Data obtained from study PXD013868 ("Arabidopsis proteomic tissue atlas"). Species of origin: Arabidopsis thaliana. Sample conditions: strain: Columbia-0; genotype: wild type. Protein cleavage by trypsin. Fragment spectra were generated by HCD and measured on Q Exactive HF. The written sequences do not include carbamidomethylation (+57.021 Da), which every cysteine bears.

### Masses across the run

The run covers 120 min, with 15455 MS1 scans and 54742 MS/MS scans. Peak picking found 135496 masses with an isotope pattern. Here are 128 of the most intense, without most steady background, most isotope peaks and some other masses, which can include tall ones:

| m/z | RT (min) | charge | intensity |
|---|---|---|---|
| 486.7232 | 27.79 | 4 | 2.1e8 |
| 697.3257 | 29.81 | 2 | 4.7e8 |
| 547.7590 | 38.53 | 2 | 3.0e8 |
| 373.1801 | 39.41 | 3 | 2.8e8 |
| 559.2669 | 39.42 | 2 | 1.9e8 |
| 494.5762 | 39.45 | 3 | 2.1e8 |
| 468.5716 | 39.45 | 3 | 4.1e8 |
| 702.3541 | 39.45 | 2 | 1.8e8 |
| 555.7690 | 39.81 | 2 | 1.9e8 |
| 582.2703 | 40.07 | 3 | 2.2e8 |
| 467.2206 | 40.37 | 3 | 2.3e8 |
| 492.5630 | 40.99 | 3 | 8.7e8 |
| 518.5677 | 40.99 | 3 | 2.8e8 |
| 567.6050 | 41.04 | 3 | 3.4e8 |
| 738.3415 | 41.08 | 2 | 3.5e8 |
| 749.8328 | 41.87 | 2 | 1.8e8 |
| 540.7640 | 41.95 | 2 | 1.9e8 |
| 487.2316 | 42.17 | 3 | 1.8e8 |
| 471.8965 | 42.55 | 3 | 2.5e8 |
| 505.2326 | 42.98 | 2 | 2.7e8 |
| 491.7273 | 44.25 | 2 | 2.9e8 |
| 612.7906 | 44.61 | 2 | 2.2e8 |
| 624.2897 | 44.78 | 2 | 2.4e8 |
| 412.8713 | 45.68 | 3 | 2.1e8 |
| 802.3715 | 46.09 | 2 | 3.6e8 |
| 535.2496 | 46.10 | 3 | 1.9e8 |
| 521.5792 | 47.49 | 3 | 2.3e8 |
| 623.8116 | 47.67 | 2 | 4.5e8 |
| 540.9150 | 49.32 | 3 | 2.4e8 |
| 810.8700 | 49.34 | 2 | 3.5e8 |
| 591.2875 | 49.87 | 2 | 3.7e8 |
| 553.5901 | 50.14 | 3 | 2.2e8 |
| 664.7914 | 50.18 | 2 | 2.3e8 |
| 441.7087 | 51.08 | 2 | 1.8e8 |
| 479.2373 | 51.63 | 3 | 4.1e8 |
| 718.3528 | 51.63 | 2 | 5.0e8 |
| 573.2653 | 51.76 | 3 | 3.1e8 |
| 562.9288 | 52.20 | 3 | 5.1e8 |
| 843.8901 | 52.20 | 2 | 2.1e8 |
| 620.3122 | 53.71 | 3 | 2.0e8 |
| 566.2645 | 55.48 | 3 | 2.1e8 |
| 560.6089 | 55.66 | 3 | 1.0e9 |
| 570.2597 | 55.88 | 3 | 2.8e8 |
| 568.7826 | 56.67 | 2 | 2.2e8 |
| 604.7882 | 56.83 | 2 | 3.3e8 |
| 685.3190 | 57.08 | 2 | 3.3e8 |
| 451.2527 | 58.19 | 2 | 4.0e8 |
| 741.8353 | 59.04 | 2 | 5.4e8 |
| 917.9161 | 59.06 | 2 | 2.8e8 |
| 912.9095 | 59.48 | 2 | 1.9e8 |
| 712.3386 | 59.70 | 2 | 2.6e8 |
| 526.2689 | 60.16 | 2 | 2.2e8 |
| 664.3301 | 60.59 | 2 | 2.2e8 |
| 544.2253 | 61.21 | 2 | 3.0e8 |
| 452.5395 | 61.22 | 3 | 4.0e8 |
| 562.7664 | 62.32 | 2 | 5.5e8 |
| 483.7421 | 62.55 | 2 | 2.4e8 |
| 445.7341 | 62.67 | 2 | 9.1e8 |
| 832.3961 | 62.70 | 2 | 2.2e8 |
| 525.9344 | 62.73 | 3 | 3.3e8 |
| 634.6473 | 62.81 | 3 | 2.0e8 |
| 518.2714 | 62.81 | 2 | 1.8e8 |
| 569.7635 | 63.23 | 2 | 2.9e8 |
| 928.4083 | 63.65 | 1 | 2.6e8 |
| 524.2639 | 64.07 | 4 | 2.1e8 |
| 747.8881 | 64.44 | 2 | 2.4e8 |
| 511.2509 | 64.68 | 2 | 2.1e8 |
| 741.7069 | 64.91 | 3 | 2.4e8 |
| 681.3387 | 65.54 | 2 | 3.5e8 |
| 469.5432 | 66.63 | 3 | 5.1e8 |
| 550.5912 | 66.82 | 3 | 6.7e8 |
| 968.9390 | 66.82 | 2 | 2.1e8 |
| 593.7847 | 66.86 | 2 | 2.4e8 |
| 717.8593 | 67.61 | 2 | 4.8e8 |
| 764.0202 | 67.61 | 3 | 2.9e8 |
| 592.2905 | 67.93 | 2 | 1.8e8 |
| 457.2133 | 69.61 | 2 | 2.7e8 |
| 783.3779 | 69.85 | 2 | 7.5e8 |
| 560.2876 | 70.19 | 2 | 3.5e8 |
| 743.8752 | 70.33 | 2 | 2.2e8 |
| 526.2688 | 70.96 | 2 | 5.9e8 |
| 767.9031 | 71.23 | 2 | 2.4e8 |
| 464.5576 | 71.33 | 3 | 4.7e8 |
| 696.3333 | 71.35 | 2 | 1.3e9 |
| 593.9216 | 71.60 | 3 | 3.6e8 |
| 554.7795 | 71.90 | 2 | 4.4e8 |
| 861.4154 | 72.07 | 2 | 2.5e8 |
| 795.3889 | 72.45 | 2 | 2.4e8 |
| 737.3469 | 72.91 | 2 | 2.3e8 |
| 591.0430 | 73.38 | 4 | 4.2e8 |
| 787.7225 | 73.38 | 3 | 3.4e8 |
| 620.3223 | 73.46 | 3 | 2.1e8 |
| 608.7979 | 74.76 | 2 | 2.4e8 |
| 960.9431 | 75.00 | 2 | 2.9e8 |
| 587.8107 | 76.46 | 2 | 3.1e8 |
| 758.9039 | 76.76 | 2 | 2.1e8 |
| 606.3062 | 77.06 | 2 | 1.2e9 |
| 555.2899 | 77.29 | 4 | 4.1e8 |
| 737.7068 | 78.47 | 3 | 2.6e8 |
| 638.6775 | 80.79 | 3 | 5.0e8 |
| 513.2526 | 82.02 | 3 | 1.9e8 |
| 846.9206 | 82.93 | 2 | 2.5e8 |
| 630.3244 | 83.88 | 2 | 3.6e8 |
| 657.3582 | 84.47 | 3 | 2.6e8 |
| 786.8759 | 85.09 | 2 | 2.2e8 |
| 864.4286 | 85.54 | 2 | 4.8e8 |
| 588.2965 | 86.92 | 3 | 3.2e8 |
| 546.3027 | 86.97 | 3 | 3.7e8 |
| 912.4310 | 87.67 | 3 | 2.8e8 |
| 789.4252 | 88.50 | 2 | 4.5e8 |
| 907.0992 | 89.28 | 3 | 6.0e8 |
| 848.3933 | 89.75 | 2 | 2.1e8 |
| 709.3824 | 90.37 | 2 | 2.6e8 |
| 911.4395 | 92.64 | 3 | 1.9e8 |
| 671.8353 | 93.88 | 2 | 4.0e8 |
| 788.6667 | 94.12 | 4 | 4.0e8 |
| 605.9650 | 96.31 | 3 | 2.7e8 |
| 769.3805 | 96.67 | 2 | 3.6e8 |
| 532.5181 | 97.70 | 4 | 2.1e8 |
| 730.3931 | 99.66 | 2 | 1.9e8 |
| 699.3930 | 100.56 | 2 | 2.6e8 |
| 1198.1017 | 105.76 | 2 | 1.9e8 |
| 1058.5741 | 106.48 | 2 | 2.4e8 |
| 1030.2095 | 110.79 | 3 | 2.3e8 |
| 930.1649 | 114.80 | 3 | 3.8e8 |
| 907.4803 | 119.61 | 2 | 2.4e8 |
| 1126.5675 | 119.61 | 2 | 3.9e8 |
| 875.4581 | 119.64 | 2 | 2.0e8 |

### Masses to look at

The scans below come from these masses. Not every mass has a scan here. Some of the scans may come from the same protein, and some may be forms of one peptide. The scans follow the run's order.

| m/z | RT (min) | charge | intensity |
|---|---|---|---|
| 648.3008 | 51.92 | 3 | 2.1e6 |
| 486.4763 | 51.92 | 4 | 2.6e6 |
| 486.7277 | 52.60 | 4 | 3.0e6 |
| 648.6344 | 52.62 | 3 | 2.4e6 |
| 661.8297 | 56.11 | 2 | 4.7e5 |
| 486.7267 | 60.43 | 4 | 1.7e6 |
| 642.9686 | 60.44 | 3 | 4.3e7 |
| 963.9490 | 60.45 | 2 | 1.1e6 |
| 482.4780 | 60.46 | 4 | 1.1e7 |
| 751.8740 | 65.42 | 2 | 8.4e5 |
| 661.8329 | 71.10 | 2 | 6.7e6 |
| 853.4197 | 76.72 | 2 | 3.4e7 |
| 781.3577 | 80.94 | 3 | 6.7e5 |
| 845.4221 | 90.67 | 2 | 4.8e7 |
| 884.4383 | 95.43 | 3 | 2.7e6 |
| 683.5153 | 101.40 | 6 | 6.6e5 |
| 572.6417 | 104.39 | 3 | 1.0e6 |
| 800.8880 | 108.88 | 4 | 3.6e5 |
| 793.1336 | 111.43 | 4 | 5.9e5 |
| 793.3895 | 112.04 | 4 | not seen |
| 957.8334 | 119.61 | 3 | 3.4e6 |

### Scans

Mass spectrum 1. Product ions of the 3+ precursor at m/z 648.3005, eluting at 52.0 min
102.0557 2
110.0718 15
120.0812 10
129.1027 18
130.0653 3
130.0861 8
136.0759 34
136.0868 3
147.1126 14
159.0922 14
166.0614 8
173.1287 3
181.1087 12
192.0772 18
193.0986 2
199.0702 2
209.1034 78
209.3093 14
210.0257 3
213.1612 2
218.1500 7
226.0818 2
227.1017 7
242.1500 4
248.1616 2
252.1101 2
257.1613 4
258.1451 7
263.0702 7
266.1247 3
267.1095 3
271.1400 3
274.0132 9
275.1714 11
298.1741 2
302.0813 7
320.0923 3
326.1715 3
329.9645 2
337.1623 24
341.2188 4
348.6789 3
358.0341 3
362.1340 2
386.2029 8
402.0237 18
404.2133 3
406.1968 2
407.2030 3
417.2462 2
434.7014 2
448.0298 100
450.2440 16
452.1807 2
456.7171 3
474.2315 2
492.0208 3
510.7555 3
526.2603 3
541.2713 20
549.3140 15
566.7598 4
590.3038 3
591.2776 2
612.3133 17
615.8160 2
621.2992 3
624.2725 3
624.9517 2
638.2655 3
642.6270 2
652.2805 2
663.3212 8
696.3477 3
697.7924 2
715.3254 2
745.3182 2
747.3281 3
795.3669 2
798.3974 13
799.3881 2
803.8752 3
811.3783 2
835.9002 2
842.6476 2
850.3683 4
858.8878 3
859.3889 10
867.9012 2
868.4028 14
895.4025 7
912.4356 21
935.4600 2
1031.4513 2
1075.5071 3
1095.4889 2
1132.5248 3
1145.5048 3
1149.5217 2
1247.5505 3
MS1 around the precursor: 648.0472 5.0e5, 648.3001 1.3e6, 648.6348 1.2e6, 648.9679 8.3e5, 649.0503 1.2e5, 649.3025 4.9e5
Putative peptide: AHQLVM(+15.99)DGYNWAHEQK
Conf.: confident
Runners-up: none in contention
Protein: Serine/threonine-protein phosphatase PP2A-3 catalytic subunit (PP2A3, Q07100)
Explained peaks: imm. E (102.0557), imm. H (110.0718), y1-H2O (129.1027), y1-NH3 (130.0861), imm. Y (136.0759), y1 (147.1126), imm. W (159.0922), a2 (181.1087), b2 (209.1034), LV internal (213.1612), QL internal (242.1500), y2-H2O (257.1613), y2-NH3 (258.1451), M(+15.99)D internal (263.0702), HQ internal (266.1247), HE internal (267.1095), y4²⁺ (271.1400), y2 (275.1714), M(+15.99)DG internal (320.0923), b3 (337.1623), QLV internal (341.2188), b6²⁺ (348.6789), y3-H2O (386.2029), y3 (404.2133), b7²⁺ (406.1968), b8²⁺ (434.7014), b4 (450.2440), y7²⁺ (456.7171), y4 (541.2713), b5 (549.3140), y9²⁺ (566.7598), y5 (612.3133), y10²⁺ (624.2725), p-NH3³⁺ (642.6270), b6 (696.3477), y11²⁺ (697.7924), y12-CH4SO²⁺ (715.3254), y12²⁺ (747.3281), y13-NH3²⁺ (795.3669), y6 (798.3974), y13²⁺ (803.8752), b7 (811.3783), y14-CH4SO²⁺ (835.9002), y14-H2O²⁺ (858.8878), y14-NH3²⁺ (859.3889), y14²⁺ (867.9012), b8 (868.4028), y7-NH3 (895.4025), y7 (912.4356), b9 (1031.4513), y8 (1075.5071), y9 (1132.5248), b10 (1145.5048), y10 (1247.5505)

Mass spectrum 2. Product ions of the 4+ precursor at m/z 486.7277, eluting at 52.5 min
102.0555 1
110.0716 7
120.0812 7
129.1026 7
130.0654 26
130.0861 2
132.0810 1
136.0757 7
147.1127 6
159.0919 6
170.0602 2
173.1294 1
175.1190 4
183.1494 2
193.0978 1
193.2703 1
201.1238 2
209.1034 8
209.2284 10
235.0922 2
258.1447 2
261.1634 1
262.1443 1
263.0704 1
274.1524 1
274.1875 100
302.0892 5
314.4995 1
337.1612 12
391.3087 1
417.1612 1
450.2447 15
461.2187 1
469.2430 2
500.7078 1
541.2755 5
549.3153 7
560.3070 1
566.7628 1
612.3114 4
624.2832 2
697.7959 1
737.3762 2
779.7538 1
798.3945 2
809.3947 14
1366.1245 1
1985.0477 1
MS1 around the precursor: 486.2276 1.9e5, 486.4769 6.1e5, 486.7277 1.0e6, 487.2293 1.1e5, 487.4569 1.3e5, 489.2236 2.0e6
Putative peptide: AHQLVM(+15.99)DGYNWAHEQK via the M+1 peak
Conf.: confident
Runners-up: none in contention
Protein: Serine/threonine-protein phosphatase PP2A-3 catalytic subunit (PP2A3, Q07100)
Explained peaks: imm. E (102.0555), imm. H (110.0716), y1-H2O (129.1026), y1-NH3 (130.0861), imm. Y (136.0757), y1 (147.1127), imm. W (159.0919), b2 (209.1034), y2-NH3 (258.1447), b3 (337.1612), b4 (450.2447), y4 (541.2755), b5 (549.3153), y9²⁺ (566.7628), y5 (612.3114), y10²⁺ (624.2832), y11²⁺ (697.7959), y6 (798.3945)

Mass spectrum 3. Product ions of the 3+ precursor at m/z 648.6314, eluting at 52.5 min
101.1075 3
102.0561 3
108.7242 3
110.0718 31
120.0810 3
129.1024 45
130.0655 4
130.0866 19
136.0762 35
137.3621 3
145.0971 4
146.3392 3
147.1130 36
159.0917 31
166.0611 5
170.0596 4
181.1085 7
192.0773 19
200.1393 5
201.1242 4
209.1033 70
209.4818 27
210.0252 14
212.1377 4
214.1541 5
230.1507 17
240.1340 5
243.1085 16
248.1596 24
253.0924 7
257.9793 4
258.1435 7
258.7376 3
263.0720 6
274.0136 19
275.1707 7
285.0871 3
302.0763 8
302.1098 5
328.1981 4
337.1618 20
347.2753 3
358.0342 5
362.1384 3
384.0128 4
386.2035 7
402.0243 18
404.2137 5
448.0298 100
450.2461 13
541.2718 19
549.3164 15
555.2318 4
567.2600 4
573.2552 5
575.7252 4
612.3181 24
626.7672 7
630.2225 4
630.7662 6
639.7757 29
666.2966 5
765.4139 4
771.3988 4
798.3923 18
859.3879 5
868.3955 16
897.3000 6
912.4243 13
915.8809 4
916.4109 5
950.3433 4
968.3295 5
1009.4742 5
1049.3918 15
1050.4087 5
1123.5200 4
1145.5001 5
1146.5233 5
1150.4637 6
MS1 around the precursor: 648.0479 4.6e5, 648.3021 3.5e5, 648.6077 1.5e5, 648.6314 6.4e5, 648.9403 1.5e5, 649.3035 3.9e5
Putative peptide: AHQLVM(+15.99)DGYNWAHEQK via the M+1 peak
Conf.: confident
Runners-up: none in contention
Protein: Serine/threonine-protein phosphatase PP2A-3 catalytic subunit (PP2A3, Q07100)
Explained peaks: imm. K (101.1075), imm. E (102.0561), imm. H (110.0718), y1-H2O (129.1024), y1-NH3 (130.0866), imm. Y (136.0762), y1 (147.1130), imm. W (159.0917), a2 (181.1085), b2 (209.1033), y2-NH3 (258.1435), M(+15.99)D internal (263.0720), y2 (275.1707), b3 (337.1618), VM(+15.99)D internal (362.1384), y3-H2O (386.2035), y3 (404.2137), b4 (450.2461), y4 (541.2718), b5 (549.3164), b10²⁺ (573.2552), y5 (612.3181), b11²⁺ (666.2966), y6 (798.3923), y14-NH3²⁺ (859.3879), b8 (868.3955), y7 (912.4243), b10 (1145.5001)

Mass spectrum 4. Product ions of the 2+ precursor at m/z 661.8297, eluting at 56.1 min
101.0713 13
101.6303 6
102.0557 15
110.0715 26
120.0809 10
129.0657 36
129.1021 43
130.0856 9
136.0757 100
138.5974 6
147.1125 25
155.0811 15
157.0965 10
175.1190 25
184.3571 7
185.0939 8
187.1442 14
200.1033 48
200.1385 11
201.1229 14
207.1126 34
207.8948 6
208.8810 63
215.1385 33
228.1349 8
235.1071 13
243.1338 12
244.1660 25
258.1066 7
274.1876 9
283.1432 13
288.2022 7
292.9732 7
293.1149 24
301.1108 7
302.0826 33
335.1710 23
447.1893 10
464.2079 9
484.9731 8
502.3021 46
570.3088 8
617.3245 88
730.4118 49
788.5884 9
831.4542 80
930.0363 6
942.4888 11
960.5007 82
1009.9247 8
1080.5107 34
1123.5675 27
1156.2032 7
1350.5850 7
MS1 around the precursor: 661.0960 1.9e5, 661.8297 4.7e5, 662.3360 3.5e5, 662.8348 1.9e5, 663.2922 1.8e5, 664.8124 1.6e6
Putative peptide: GAAYETLN(+0.98)EVVR
Conf.: confident
Runners-up: none in contention
Protein: Importin N-terminal domain-containing protein (AXX17_At3g08530, A0A178VBV4)
Explained peaks: a2 (101.0713), imm. E (102.0557), b2 (129.0657), imm. Y (136.0757), y1 (175.1190), TL-CO internal (187.1442), b3 (200.1033), AY-CO internal (207.1126), TL internal (215.1385), AY internal (235.1071), y2 (274.1876), YE internal (293.1149), y4 (502.3021), y5 (617.3245), y6 (730.4118), y7 (831.4542), y8-H2O (942.4888), y8 (960.5007), y9 (1123.5675)

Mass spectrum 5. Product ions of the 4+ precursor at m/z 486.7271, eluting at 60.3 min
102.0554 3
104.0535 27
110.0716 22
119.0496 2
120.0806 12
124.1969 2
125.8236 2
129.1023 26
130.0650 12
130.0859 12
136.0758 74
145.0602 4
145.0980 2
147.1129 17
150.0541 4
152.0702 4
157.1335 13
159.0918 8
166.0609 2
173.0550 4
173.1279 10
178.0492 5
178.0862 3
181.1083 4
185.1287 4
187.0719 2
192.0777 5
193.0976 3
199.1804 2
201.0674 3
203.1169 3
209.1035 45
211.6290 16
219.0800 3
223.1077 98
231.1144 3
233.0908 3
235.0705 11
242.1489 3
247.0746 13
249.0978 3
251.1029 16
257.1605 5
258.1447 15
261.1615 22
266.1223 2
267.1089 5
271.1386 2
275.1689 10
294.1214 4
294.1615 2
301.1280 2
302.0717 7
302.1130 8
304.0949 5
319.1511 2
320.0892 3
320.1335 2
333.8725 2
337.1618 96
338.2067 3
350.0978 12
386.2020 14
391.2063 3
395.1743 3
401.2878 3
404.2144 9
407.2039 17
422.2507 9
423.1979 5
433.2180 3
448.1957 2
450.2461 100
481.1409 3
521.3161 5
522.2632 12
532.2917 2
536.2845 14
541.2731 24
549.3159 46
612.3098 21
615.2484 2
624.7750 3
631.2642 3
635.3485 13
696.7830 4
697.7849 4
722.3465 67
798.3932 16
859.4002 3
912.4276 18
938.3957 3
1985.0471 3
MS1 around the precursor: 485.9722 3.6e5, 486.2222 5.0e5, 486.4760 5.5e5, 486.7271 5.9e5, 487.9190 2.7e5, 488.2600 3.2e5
Putative peptide: AHQLVM(+15.99)DGYNWAHEQK via the M+1 peak
Conf.: confident
Runners-up: none in contention
Protein: Serine/threonine-protein phosphatase PP2A-3 catalytic subunit (PP2A3, Q07100)
Explained peaks: imm. E (102.0554), imm. M (104.0535), imm. H (110.0716), y1-H2O (129.1023), y1-NH3 (130.0859), imm. Y (136.0758), DG-CO internal (145.0602), y1 (147.1129), imm. W (159.0918), DG internal (173.0550), a2 (181.1083), b2 (209.1035), QL internal (242.1489), HE-H2O internal (249.0978), y2-H2O (257.1605), y2-NH3 (258.1447), HQ internal (266.1223), HE internal (267.1089), y4²⁺ (271.1386), y2 (275.1689), NW internal (301.1280), b3-H2O (319.1511), M(+15.99)DG internal (320.0892), b3-NH3 (320.1335), b3 (337.1618), y3-H2O (386.2020), y3 (404.2144), a4 (422.2507), b4-NH3 (433.2180), b4 (450.2461), a5 (521.3161), b5-NH3 (532.2917), y4 (541.2731), b5 (549.3159), y5 (612.3098), y6 (798.3932), y7 (912.4276)

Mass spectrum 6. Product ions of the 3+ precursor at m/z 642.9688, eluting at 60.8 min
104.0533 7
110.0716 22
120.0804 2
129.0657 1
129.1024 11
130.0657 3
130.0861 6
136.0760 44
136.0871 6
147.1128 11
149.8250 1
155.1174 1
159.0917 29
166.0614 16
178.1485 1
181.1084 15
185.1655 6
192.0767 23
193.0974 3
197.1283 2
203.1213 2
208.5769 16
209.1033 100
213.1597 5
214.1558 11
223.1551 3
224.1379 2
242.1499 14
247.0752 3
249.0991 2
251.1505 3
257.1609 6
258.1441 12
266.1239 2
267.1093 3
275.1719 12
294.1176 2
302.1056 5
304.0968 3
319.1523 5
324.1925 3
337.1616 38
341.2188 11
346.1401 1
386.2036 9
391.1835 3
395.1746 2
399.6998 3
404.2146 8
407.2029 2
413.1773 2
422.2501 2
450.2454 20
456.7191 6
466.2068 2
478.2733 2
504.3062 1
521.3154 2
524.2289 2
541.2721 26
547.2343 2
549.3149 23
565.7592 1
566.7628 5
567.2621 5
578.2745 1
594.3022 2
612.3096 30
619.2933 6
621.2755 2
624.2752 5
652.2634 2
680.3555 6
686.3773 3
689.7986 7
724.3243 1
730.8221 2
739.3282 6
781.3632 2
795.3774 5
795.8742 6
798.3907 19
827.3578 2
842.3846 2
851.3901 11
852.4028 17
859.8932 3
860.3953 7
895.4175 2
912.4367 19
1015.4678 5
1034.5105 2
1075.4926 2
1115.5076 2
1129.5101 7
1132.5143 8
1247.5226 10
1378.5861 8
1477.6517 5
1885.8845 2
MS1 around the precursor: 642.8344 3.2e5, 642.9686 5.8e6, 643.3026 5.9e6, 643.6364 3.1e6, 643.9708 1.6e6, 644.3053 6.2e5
Against scan 1, the neutral mass is about 16.00 Da lighter. Recurring here: that scan's y5, y6, y7, y7²⁺, y8, y9, y9²⁺ and y10²⁺. Shifted by that mass: scan 1's b6 to 680.3555, b7 to 795.3774, b8 to 852.4028, b9 to 1015.4678, b10 to 1129.5101.
Putative peptide: AHQLVMDGYNWAHEQK
Conf.: confident
Runners-up: none in contention
Protein: Serine/threonine-protein phosphatase PP2A-3 catalytic subunit (PP2A3, Q07100)
Explained peaks: imm. M (104.0533), imm. H (110.0716), y1-H2O (129.1024), y1-NH3 (130.0861), imm. Y (136.0760), y1 (147.1128), imm. W (159.0917), a2 (181.1084), LV-CO internal (185.1655), b2 (209.1033), LV internal (213.1597), QL-CO internal (214.1558), QL internal (242.1499), MD internal (247.0752), HE-H2O internal (249.0991), y2-H2O (257.1609), y2-NH3 (258.1441), HQ internal (266.1239), HE internal (267.1093), y2 (275.1719), MDG internal (304.0968), b3-H2O (319.1523), b3 (337.1616), QLV internal (341.2188), VMD internal (346.1401), y3-H2O (386.2036), y6-NH3²⁺ (391.1835), y6²⁺ (399.6998), y3 (404.2146), a4 (422.2501), b4 (450.2454), y7²⁺ (456.7191), AHEQ internal (466.2068), a5 (521.3154), WAHE internal (524.2289), y4 (541.2721), b5 (549.3149), y9²⁺ (566.7628), y9²⁺ M+1 (567.2621), y5-H2O (594.3022), y5 (612.3096), y15³⁺ (619.2933), y10²⁺ (624.2752), b6 (680.3555), y11²⁺ (689.7986), y12-NH3²⁺ (730.8221), y12²⁺ (739.3282), y6-NH3 (781.3632), b7 (795.3774), y13²⁺ (795.8742), y6 (798.3907), y14-NH3²⁺ (851.3901), b8 (852.4028), y14²⁺ (859.8932), y7 (912.4367), b9 (1015.4678), y8 (1075.4926), b10 (1129.5101), y9 (1132.5143), y11 (1378.5861), y12 (1477.6517)

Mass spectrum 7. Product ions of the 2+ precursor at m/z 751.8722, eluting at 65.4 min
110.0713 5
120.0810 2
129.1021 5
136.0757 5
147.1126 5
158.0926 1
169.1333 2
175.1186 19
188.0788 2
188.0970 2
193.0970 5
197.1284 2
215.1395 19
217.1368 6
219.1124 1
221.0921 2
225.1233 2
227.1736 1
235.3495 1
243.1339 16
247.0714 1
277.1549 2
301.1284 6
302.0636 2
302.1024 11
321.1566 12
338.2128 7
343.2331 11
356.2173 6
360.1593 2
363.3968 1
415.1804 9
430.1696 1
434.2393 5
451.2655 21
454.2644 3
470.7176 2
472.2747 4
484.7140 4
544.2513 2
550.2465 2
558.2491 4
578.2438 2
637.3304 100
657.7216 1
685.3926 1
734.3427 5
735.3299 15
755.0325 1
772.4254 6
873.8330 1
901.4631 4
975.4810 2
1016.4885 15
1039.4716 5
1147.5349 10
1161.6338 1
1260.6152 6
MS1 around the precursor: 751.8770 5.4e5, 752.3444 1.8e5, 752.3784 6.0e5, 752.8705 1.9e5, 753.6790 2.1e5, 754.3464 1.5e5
Putative peptide: EILMDESNVQ(+0.98)PVK
Conf.: leaning
Runners-up: EILMDESN(+0.98)VQPVK, doubtful
Localization is not certain.
Protein: Serine/threonine-protein phosphatase PP2A-3 catalytic subunit (PP2A3, Q07100) (or a close relative)
Explained peaks under the best match: y1-H2O (129.1021), y1 (147.1126), a2 (215.1395), b2-H2O (225.1233), b2 (243.1339), b3-H2O (338.2128), y3 (343.2331), b3 (356.2173), LMD internal (360.1593), y4-H2O (454.2644), y4 (472.2747), y6 (685.3926), y7 (772.4254), y8 (901.4631), y9 (1016.4885), y10 (1147.5349), y11 (1260.6152)

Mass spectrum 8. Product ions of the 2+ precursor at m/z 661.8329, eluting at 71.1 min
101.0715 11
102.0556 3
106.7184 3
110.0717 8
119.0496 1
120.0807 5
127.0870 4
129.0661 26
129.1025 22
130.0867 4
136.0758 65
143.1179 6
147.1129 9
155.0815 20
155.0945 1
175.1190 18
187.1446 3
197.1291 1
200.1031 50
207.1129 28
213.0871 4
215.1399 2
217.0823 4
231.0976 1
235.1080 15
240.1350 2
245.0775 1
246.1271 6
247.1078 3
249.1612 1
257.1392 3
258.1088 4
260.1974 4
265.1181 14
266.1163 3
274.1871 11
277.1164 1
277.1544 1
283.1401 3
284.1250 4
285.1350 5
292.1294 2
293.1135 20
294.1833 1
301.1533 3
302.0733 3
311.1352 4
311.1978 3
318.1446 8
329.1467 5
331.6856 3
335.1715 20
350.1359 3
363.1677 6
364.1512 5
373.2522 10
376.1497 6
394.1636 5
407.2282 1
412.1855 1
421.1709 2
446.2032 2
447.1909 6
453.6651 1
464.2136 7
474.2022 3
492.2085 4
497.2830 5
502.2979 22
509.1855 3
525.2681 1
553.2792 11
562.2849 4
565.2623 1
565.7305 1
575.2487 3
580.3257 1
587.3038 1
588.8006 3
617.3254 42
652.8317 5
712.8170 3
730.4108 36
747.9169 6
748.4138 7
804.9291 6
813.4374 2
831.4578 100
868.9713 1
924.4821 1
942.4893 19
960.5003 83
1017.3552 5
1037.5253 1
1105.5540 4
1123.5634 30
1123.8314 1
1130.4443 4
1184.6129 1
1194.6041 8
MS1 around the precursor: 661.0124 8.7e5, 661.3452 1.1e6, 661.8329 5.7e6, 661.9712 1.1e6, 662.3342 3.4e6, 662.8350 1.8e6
The same precursor as scan 4, but 15 min later. The peaks in common include scan 4's y1, y2, y4, y5, y6, y7, y8 and y9.
Putative peptide: GAAYETLN(+0.98)EVVR
Conf.: confident
Runners-up: none in contention
Protein: Importin N-terminal domain-containing protein (AXX17_At3g08530, A0A178VBV4)
Explained peaks: a2 (101.0715), imm. E (102.0556), b2 (129.0661), imm. Y (136.0758), y1 (175.1190), TL-CO internal (187.1446), TL-H2O internal (197.1291), b3 (200.1031), AY-CO internal (207.1129), ET-H2O internal (213.0871), TL internal (215.1399), N(+0.98)E-CO internal (217.0823), ET internal (231.0976), AY internal (235.1080), N(+0.98)E internal (245.0775), YE-CO internal (265.1181), y2 (274.1871), YE internal (293.1135), a4 (335.1715), b4 (363.1677), AYE internal (364.1512), y3 (373.2522), YET-H2O internal (376.1497), YET internal (394.1636), y7-H2O²⁺ (407.2282), a5 (464.2136), b5-H2O (474.2022), b5 (492.2085), y4 (502.2979), y9-H2O²⁺ (553.2792), y9²⁺ (562.2849), b6-H2O (575.2487), y10-H2O²⁺ (588.8006), y5 (617.3254), p-H2O²⁺ (652.8317), y6 (730.4108), y7 (831.4578), y8-H2O (942.4893), y8 (960.5003), y9-H2O (1105.5540), y9 (1123.5634), y10 (1194.6041)

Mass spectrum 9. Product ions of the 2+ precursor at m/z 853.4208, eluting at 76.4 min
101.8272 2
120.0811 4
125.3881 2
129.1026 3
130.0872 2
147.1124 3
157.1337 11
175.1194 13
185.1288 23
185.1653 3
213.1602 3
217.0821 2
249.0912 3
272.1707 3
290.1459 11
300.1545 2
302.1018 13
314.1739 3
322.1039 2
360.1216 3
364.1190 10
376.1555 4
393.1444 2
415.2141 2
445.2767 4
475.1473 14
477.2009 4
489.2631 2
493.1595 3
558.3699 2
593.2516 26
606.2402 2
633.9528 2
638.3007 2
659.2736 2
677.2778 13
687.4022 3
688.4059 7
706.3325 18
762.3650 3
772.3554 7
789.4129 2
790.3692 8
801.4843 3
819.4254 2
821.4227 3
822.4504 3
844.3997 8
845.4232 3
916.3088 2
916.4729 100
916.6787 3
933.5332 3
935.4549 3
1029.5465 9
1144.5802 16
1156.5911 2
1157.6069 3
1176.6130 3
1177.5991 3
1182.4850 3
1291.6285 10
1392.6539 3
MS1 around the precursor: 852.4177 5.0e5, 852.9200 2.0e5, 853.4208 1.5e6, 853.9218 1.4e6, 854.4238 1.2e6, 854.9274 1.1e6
Putative peptide: LAETM(+15.99)DLPIISTDDR
Conf.: confident
Runners-up: none in contention
Protein: Importin N-terminal domain-containing protein (AXX17_At3g08530, A0A178VBV4)
Explained peaks: a2 (157.1337), y1 (175.1194), b2 (185.1288), TD internal (217.0821), TM(+15.99) internal (249.0912), y2 (290.1459), b3 (314.1739), TM(+15.99)D internal (364.1190), M(+15.99)DL internal (376.1555), b4 (415.2141), TM(+15.99)DL internal (477.2009), ETM(+15.99)D internal (493.1595), y5 (593.2516), b6-H2O (659.2736), b6 (677.2778), y6 (706.3325), a7 (762.3650), b7-H2O (772.3554), b7 (790.3692), y7 (819.4254), p-CH4SO²⁺ (821.4227), p-H2O²⁺ (844.3997), y8 (916.4729), y9 (1029.5465), y10 (1144.5802), y11 (1291.6285), y12 (1392.6539)

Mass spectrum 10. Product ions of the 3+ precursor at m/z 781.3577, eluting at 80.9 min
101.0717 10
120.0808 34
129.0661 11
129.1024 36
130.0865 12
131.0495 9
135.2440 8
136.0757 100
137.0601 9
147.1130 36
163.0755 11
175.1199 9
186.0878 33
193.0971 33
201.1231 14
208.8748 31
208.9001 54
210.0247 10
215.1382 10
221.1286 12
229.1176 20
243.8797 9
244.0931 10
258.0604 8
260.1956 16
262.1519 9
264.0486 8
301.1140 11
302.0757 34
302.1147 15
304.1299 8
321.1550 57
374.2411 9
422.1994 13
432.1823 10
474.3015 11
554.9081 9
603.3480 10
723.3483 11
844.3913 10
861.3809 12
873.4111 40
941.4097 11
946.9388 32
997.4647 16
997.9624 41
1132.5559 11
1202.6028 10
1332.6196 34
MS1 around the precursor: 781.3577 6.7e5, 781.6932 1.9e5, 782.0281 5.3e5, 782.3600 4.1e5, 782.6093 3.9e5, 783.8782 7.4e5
Putative peptide: GAGYTFGQDISEQFNHTN(+0.98)NLK
Conf.: tentative
Runners-up: GAGYTFGQDISEQFN(+0.98)HTNNLK, doubtful; GAGYTFGQDISEQ(+0.98)FNHTNNLK, doubtful; GAGYTFGQDISEQFNHTNN(+0.98)LK, doubtful
Localization is not certain.
Protein: Serine/threonine-protein phosphatase PP2A-3 catalytic subunit (PP2A3, Q07100) (or a close relative)
Explained peaks under the best match: a2 (101.0717), imm. F (120.0808), b2 (129.0661), y1-H2O (129.1024), y1-NH3 (130.0865), imm. Y (136.0757), y1 (147.1130), b3 (186.0878), IS internal (201.1231), DI internal (229.1176), QD internal (244.0931), y2 (260.1956), GQD internal (301.1140), y3 (374.2411), b5-H2O (432.1823), y12²⁺ (723.3483), y15²⁺ (873.4111), y16²⁺ (946.9388), y17²⁺ (997.4647), y11 (1332.6196)

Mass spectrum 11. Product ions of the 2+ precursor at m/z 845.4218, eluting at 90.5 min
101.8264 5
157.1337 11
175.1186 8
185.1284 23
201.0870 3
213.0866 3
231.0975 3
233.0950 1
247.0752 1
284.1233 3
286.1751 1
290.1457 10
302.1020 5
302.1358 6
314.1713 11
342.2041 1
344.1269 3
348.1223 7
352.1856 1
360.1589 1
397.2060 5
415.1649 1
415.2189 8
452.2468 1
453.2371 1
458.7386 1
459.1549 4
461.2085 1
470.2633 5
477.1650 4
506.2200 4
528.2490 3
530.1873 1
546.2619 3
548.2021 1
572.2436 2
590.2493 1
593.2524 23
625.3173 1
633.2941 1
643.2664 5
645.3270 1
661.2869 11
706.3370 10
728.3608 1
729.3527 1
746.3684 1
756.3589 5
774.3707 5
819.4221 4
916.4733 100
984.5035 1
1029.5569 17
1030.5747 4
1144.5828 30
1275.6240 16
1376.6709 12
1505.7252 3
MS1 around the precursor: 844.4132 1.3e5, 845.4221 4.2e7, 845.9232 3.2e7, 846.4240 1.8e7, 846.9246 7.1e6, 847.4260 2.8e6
Relative to scan 9, the neutral mass is about 16.00 Da lighter. Recurring here: scan 9's y1, y2, y5, y6, y7, y8, y9 and y10. Shifted by that mass: scan 9's b6 to 661.2869, b7 to 774.3707, y11 to 1275.6240, y12 to 1376.6709.
Putative peptide: LAETMDLPIISTDDR
Conf.: confident
Runners-up: none in contention
Protein: Importin N-terminal domain-containing protein (AXX17_At3g08530, A0A178VBV4)
Explained peaks: a2 (157.1337), y1 (175.1186), b2 (185.1284), AE internal (201.0870), ET-H2O internal (213.0866), ET internal (231.0975), TM internal (233.0950), MD internal (247.0752), AET-H2O internal (284.1233), a3 (286.1751), y2 (290.1457), AET internal (302.1358), b3 (314.1713), TMD internal (348.1223), MDL internal (360.1589), b4-H2O (397.2060), b4 (415.2189), y8²⁺ (458.7386), TMDL internal (461.2085), ETMD internal (477.1650), y4 (506.2200), b5-H2O (528.2490), b5 (546.2619), y5 (593.2524), a6 (633.2941), b6 (661.2869), y6 (706.3370), b7-H2O (756.3589), b7 (774.3707), y7 (819.4221), y8 (916.4733), b9 (984.5035), y9 (1029.5569), y10 (1144.5828), y11 (1275.6240), y12 (1376.6709), y13 (1505.7252)

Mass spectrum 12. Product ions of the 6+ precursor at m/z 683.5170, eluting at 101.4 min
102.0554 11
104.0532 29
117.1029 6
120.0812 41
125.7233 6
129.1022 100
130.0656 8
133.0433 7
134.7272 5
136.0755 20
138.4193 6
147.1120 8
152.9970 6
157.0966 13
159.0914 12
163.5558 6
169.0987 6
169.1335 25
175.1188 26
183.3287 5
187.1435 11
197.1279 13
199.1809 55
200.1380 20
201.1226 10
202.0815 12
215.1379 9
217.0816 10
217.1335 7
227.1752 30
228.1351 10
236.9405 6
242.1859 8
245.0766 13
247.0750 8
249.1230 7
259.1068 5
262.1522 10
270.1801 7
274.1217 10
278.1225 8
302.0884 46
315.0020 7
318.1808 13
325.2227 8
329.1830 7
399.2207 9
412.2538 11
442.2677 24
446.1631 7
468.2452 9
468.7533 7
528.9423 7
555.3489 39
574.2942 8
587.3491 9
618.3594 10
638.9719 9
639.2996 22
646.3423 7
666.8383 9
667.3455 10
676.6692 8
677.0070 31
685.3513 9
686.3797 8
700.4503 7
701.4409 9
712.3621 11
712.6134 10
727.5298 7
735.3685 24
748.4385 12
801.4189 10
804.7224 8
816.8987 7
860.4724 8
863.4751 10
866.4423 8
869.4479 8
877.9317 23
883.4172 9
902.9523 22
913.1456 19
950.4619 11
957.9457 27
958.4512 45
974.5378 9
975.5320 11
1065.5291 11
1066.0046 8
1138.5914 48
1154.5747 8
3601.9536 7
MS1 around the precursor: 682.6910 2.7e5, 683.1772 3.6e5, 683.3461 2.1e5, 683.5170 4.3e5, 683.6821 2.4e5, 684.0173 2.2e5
Putative peptide: AKEILMDESNVQPVKSPVTICGDIHGQFHDLAELFR via the M+2 peak
Conf.: fairly confident
Runners-up: none in contention
Protein: Serine/threonine-protein phosphatase PP2A-3 catalytic subunit (PP2A3, Q07100) (or a close relative)
Explained peaks: imm. E (102.0554), imm. M (104.0532), imm. F (120.0812), imm. C(cam) (133.0433), y1 (175.1188), b2 (200.1380), y5²⁺ (318.1808), PVK internal (325.2227), b3 (329.1830), PVKS internal (412.2538), b4 (442.2677), b5 (555.3489), y9²⁺ (574.2942), y16³⁺ (638.9719), y11²⁺ (666.8383), y11²⁺ M+1 (667.3455), y17³⁺ (676.6692), y17³⁺ M+1 (677.0070), b6 (686.3797), y12²⁺ (735.3685), y6 (748.4385), b7 (801.4189), y21³⁺ (804.7224), y7 (863.4751), y15²⁺ (877.9317), y16²⁺ (957.9457), y16²⁺ M+1 (958.4512), y20-NH3²⁺ (1154.5747)

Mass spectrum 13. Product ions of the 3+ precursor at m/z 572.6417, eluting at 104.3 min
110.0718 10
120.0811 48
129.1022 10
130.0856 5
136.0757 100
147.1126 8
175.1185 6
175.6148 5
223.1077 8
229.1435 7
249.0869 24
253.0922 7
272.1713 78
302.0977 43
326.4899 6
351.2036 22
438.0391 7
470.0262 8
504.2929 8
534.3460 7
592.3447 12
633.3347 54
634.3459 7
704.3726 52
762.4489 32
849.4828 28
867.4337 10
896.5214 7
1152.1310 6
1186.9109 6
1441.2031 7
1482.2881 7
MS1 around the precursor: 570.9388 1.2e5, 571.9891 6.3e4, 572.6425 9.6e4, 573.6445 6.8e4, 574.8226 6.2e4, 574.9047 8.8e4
Putative peptide: RSIFEAYSGILQGFK
Conf.: confident
Runners-up: none in contention
Protein: Importin N-terminal domain-containing protein (AXX17_At3g08530, A0A178VBV4)
Explained peaks: imm. F (120.0811), y1-H2O (129.1022), y1-NH3 (130.0856), imm. Y (136.0757), y1 (147.1126), y3 (351.2036), b4 (504.2929), y5 (592.3447), b5 (633.3347), b6 (704.3726), y7 (762.4489), y8 (849.4828), b7 (867.4337)

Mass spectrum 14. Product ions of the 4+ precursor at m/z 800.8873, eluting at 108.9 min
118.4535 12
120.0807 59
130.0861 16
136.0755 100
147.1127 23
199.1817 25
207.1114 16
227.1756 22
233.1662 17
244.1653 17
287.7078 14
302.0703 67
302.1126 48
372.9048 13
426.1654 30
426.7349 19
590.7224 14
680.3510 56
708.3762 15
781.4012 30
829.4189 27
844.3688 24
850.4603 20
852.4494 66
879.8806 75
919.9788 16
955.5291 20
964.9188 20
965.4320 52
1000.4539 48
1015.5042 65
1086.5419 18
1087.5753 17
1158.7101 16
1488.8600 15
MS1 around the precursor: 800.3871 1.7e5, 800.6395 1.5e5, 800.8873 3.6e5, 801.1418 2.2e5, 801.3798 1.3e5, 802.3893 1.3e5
Putative peptide: VFGCHSSSVHEEAM(+15.99)LAIGALAYATGTEFVK via the M+2 peak
Conf.: fairly confident
Runners-up: none in contention
Protein: a variant or close relative of Importin N-terminal domain-containing protein (AXX17_At3g08530, A0A178VBV4)
Explained peaks: imm. F (120.0807), y1-NH3 (130.0861), imm. Y (136.0755), y1 (147.1127), y8²⁺ (426.7349), y6 (680.3510), y7 (781.4012), b15²⁺ (844.3688), y8 (852.4494), b16²⁺ (879.8806), b18²⁺ (964.9188), b19²⁺ (1000.4539), y9 (1015.5042), y10 (1086.5419)

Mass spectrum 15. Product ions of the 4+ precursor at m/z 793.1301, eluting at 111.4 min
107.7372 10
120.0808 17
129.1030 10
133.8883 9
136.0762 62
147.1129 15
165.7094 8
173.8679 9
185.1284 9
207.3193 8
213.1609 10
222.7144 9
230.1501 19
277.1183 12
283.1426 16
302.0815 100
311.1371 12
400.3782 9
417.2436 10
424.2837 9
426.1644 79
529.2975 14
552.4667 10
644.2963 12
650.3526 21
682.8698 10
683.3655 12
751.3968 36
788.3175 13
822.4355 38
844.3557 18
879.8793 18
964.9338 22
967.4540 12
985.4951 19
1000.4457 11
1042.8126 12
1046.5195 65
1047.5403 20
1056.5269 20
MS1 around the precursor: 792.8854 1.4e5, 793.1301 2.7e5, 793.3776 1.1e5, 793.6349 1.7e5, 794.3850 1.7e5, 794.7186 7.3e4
Putative peptide: VFGCHSSSVHEEAM(+15.99)LAIGALAYATGAEFVK via the M+1 peak
Conf.: fairly confident
Runners-up: none in contention
Protein: Importin N-terminal domain-containing protein (AXX17_At3g08530, A0A178VBV4)
Explained peaks: imm. F (120.0808), y1-H2O (129.1030), imm. Y (136.0762), y1 (147.1129), y6 (650.3526), y7 (751.3968), y8 (822.4355), b15²⁺ (844.3557), b16²⁺ (879.8793), b18²⁺ (964.9338), y9 (985.4951), b19²⁺ (1000.4457), y10 (1056.5269)

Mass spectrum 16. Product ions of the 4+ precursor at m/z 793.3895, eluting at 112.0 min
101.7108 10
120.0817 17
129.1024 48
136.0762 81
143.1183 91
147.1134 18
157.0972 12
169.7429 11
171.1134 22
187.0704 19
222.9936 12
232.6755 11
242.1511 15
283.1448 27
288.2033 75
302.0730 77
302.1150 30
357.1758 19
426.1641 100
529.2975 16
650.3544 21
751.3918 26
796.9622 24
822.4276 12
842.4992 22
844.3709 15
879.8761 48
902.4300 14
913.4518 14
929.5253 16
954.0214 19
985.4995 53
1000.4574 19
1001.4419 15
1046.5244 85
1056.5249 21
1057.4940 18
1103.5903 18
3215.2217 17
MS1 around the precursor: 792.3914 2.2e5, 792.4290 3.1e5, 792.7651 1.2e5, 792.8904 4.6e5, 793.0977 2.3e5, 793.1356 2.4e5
Putative peptide: VFGCHSSSVHEEAM(+15.99)LAIGALAYATGAEFVK via the M+2 peak
Conf.: fairly confident
Runners-up: none in contention
Protein: Importin N-terminal domain-containing protein (AXX17_At3g08530, A0A178VBV4)
Explained peaks: imm. F (120.0817), y1-H2O (129.1024), imm. Y (136.0762), y1 (147.1134), AIG internal (242.1511), y6 (650.3544), y7 (751.3918), y8 (822.4276), b15²⁺ (844.3709), b16²⁺ (879.8761), y26³⁺ (902.4300), y9 (985.4995), b19²⁺ (1000.4574), y10 (1056.5249)

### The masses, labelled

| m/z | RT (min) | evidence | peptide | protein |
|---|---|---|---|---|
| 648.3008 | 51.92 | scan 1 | AHQLVM(+15.99)DGYNWAHEQK | PP2A3 |
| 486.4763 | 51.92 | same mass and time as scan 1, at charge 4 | AHQLVM(+15.99)DGYNWAHEQK | PP2A3 |
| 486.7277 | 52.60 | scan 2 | AHQLVM(+15.99)DGYNWAHEQK via the M+1 peak | PP2A3 |
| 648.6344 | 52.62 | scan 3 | AHQLVM(+15.99)DGYNWAHEQK via the M+1 peak | PP2A3 |
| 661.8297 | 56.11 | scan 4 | GAAYETLN(+0.98)EVVR | Importin N-terminal domain-containing protein (A0A178VBV4) |
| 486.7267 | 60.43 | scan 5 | AHQLVM(+15.99)DGYNWAHEQK via the M+1 peak | PP2A3 |
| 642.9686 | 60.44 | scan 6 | AHQLVMDGYNWAHEQK | PP2A3 |
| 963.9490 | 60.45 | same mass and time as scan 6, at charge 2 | AHQLVMDGYNWAHEQK | PP2A3 |
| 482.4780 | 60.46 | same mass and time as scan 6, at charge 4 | AHQLVMDGYNWAHEQK | PP2A3 |
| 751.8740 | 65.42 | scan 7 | EILMDESNVQ(+0.98)PVK (site uncertain) | PP2A3 (or a close relative) |
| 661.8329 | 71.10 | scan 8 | GAAYETLN(+0.98)EVVR | Importin N-terminal domain-containing protein (A0A178VBV4) |
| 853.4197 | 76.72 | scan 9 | LAETM(+15.99)DLPIISTDDR | Importin N-terminal domain-containing protein (A0A178VBV4) |
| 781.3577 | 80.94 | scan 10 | GAGYTFGQDISEQFNHTN(+0.98)NLK (site uncertain) | PP2A3 (or a close relative) |
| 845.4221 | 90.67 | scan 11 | LAETMDLPIISTDDR | Importin N-terminal domain-containing protein (A0A178VBV4) |
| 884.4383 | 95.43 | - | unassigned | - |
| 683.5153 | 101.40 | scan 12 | AKEILMDESNVQPVKSPVTICGDIHGQFHDLAELFR via the M+2 peak | PP2A3 (or a close relative) |
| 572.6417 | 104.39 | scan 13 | RSIFEAYSGILQGFK | Importin N-terminal domain-containing protein (A0A178VBV4) |
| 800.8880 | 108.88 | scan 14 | VFGCHSSSVHEEAM(+15.99)LAIGALAYATGTEFVK via the M+2 peak | a variant or close relative of Importin N-terminal domain-containing protein (A0A178VBV4) |
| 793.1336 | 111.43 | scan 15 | VFGCHSSSVHEEAM(+15.99)LAIGALAYATGAEFVK via the M+1 peak | Importin N-terminal domain-containing protein (A0A178VBV4) |
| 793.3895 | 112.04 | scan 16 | VFGCHSSSVHEEAM(+15.99)LAIGALAYATGAEFVK via the M+2 peak | Importin N-terminal domain-containing protein (A0A178VBV4) |
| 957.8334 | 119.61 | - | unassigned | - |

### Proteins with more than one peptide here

- Scans 1, 2, 3, 5, 6, 7, 10 and 12: 4 peptides of Serine/threonine-protein phosphatase PP2A-3 catalytic subunit (PP2A3, Q07100). These scans cover residues 39-74, 219-239 and 244-259 of its 313 residues. 3 of the peptides could also come from a close relative.
- Scans 4, 8, 9, 11, 13, 14, 15 and 16: 5 peptides of Importin N-terminal domain-containing protein (AXX17_At3g08530, A0A178VBV4) or of its close relatives.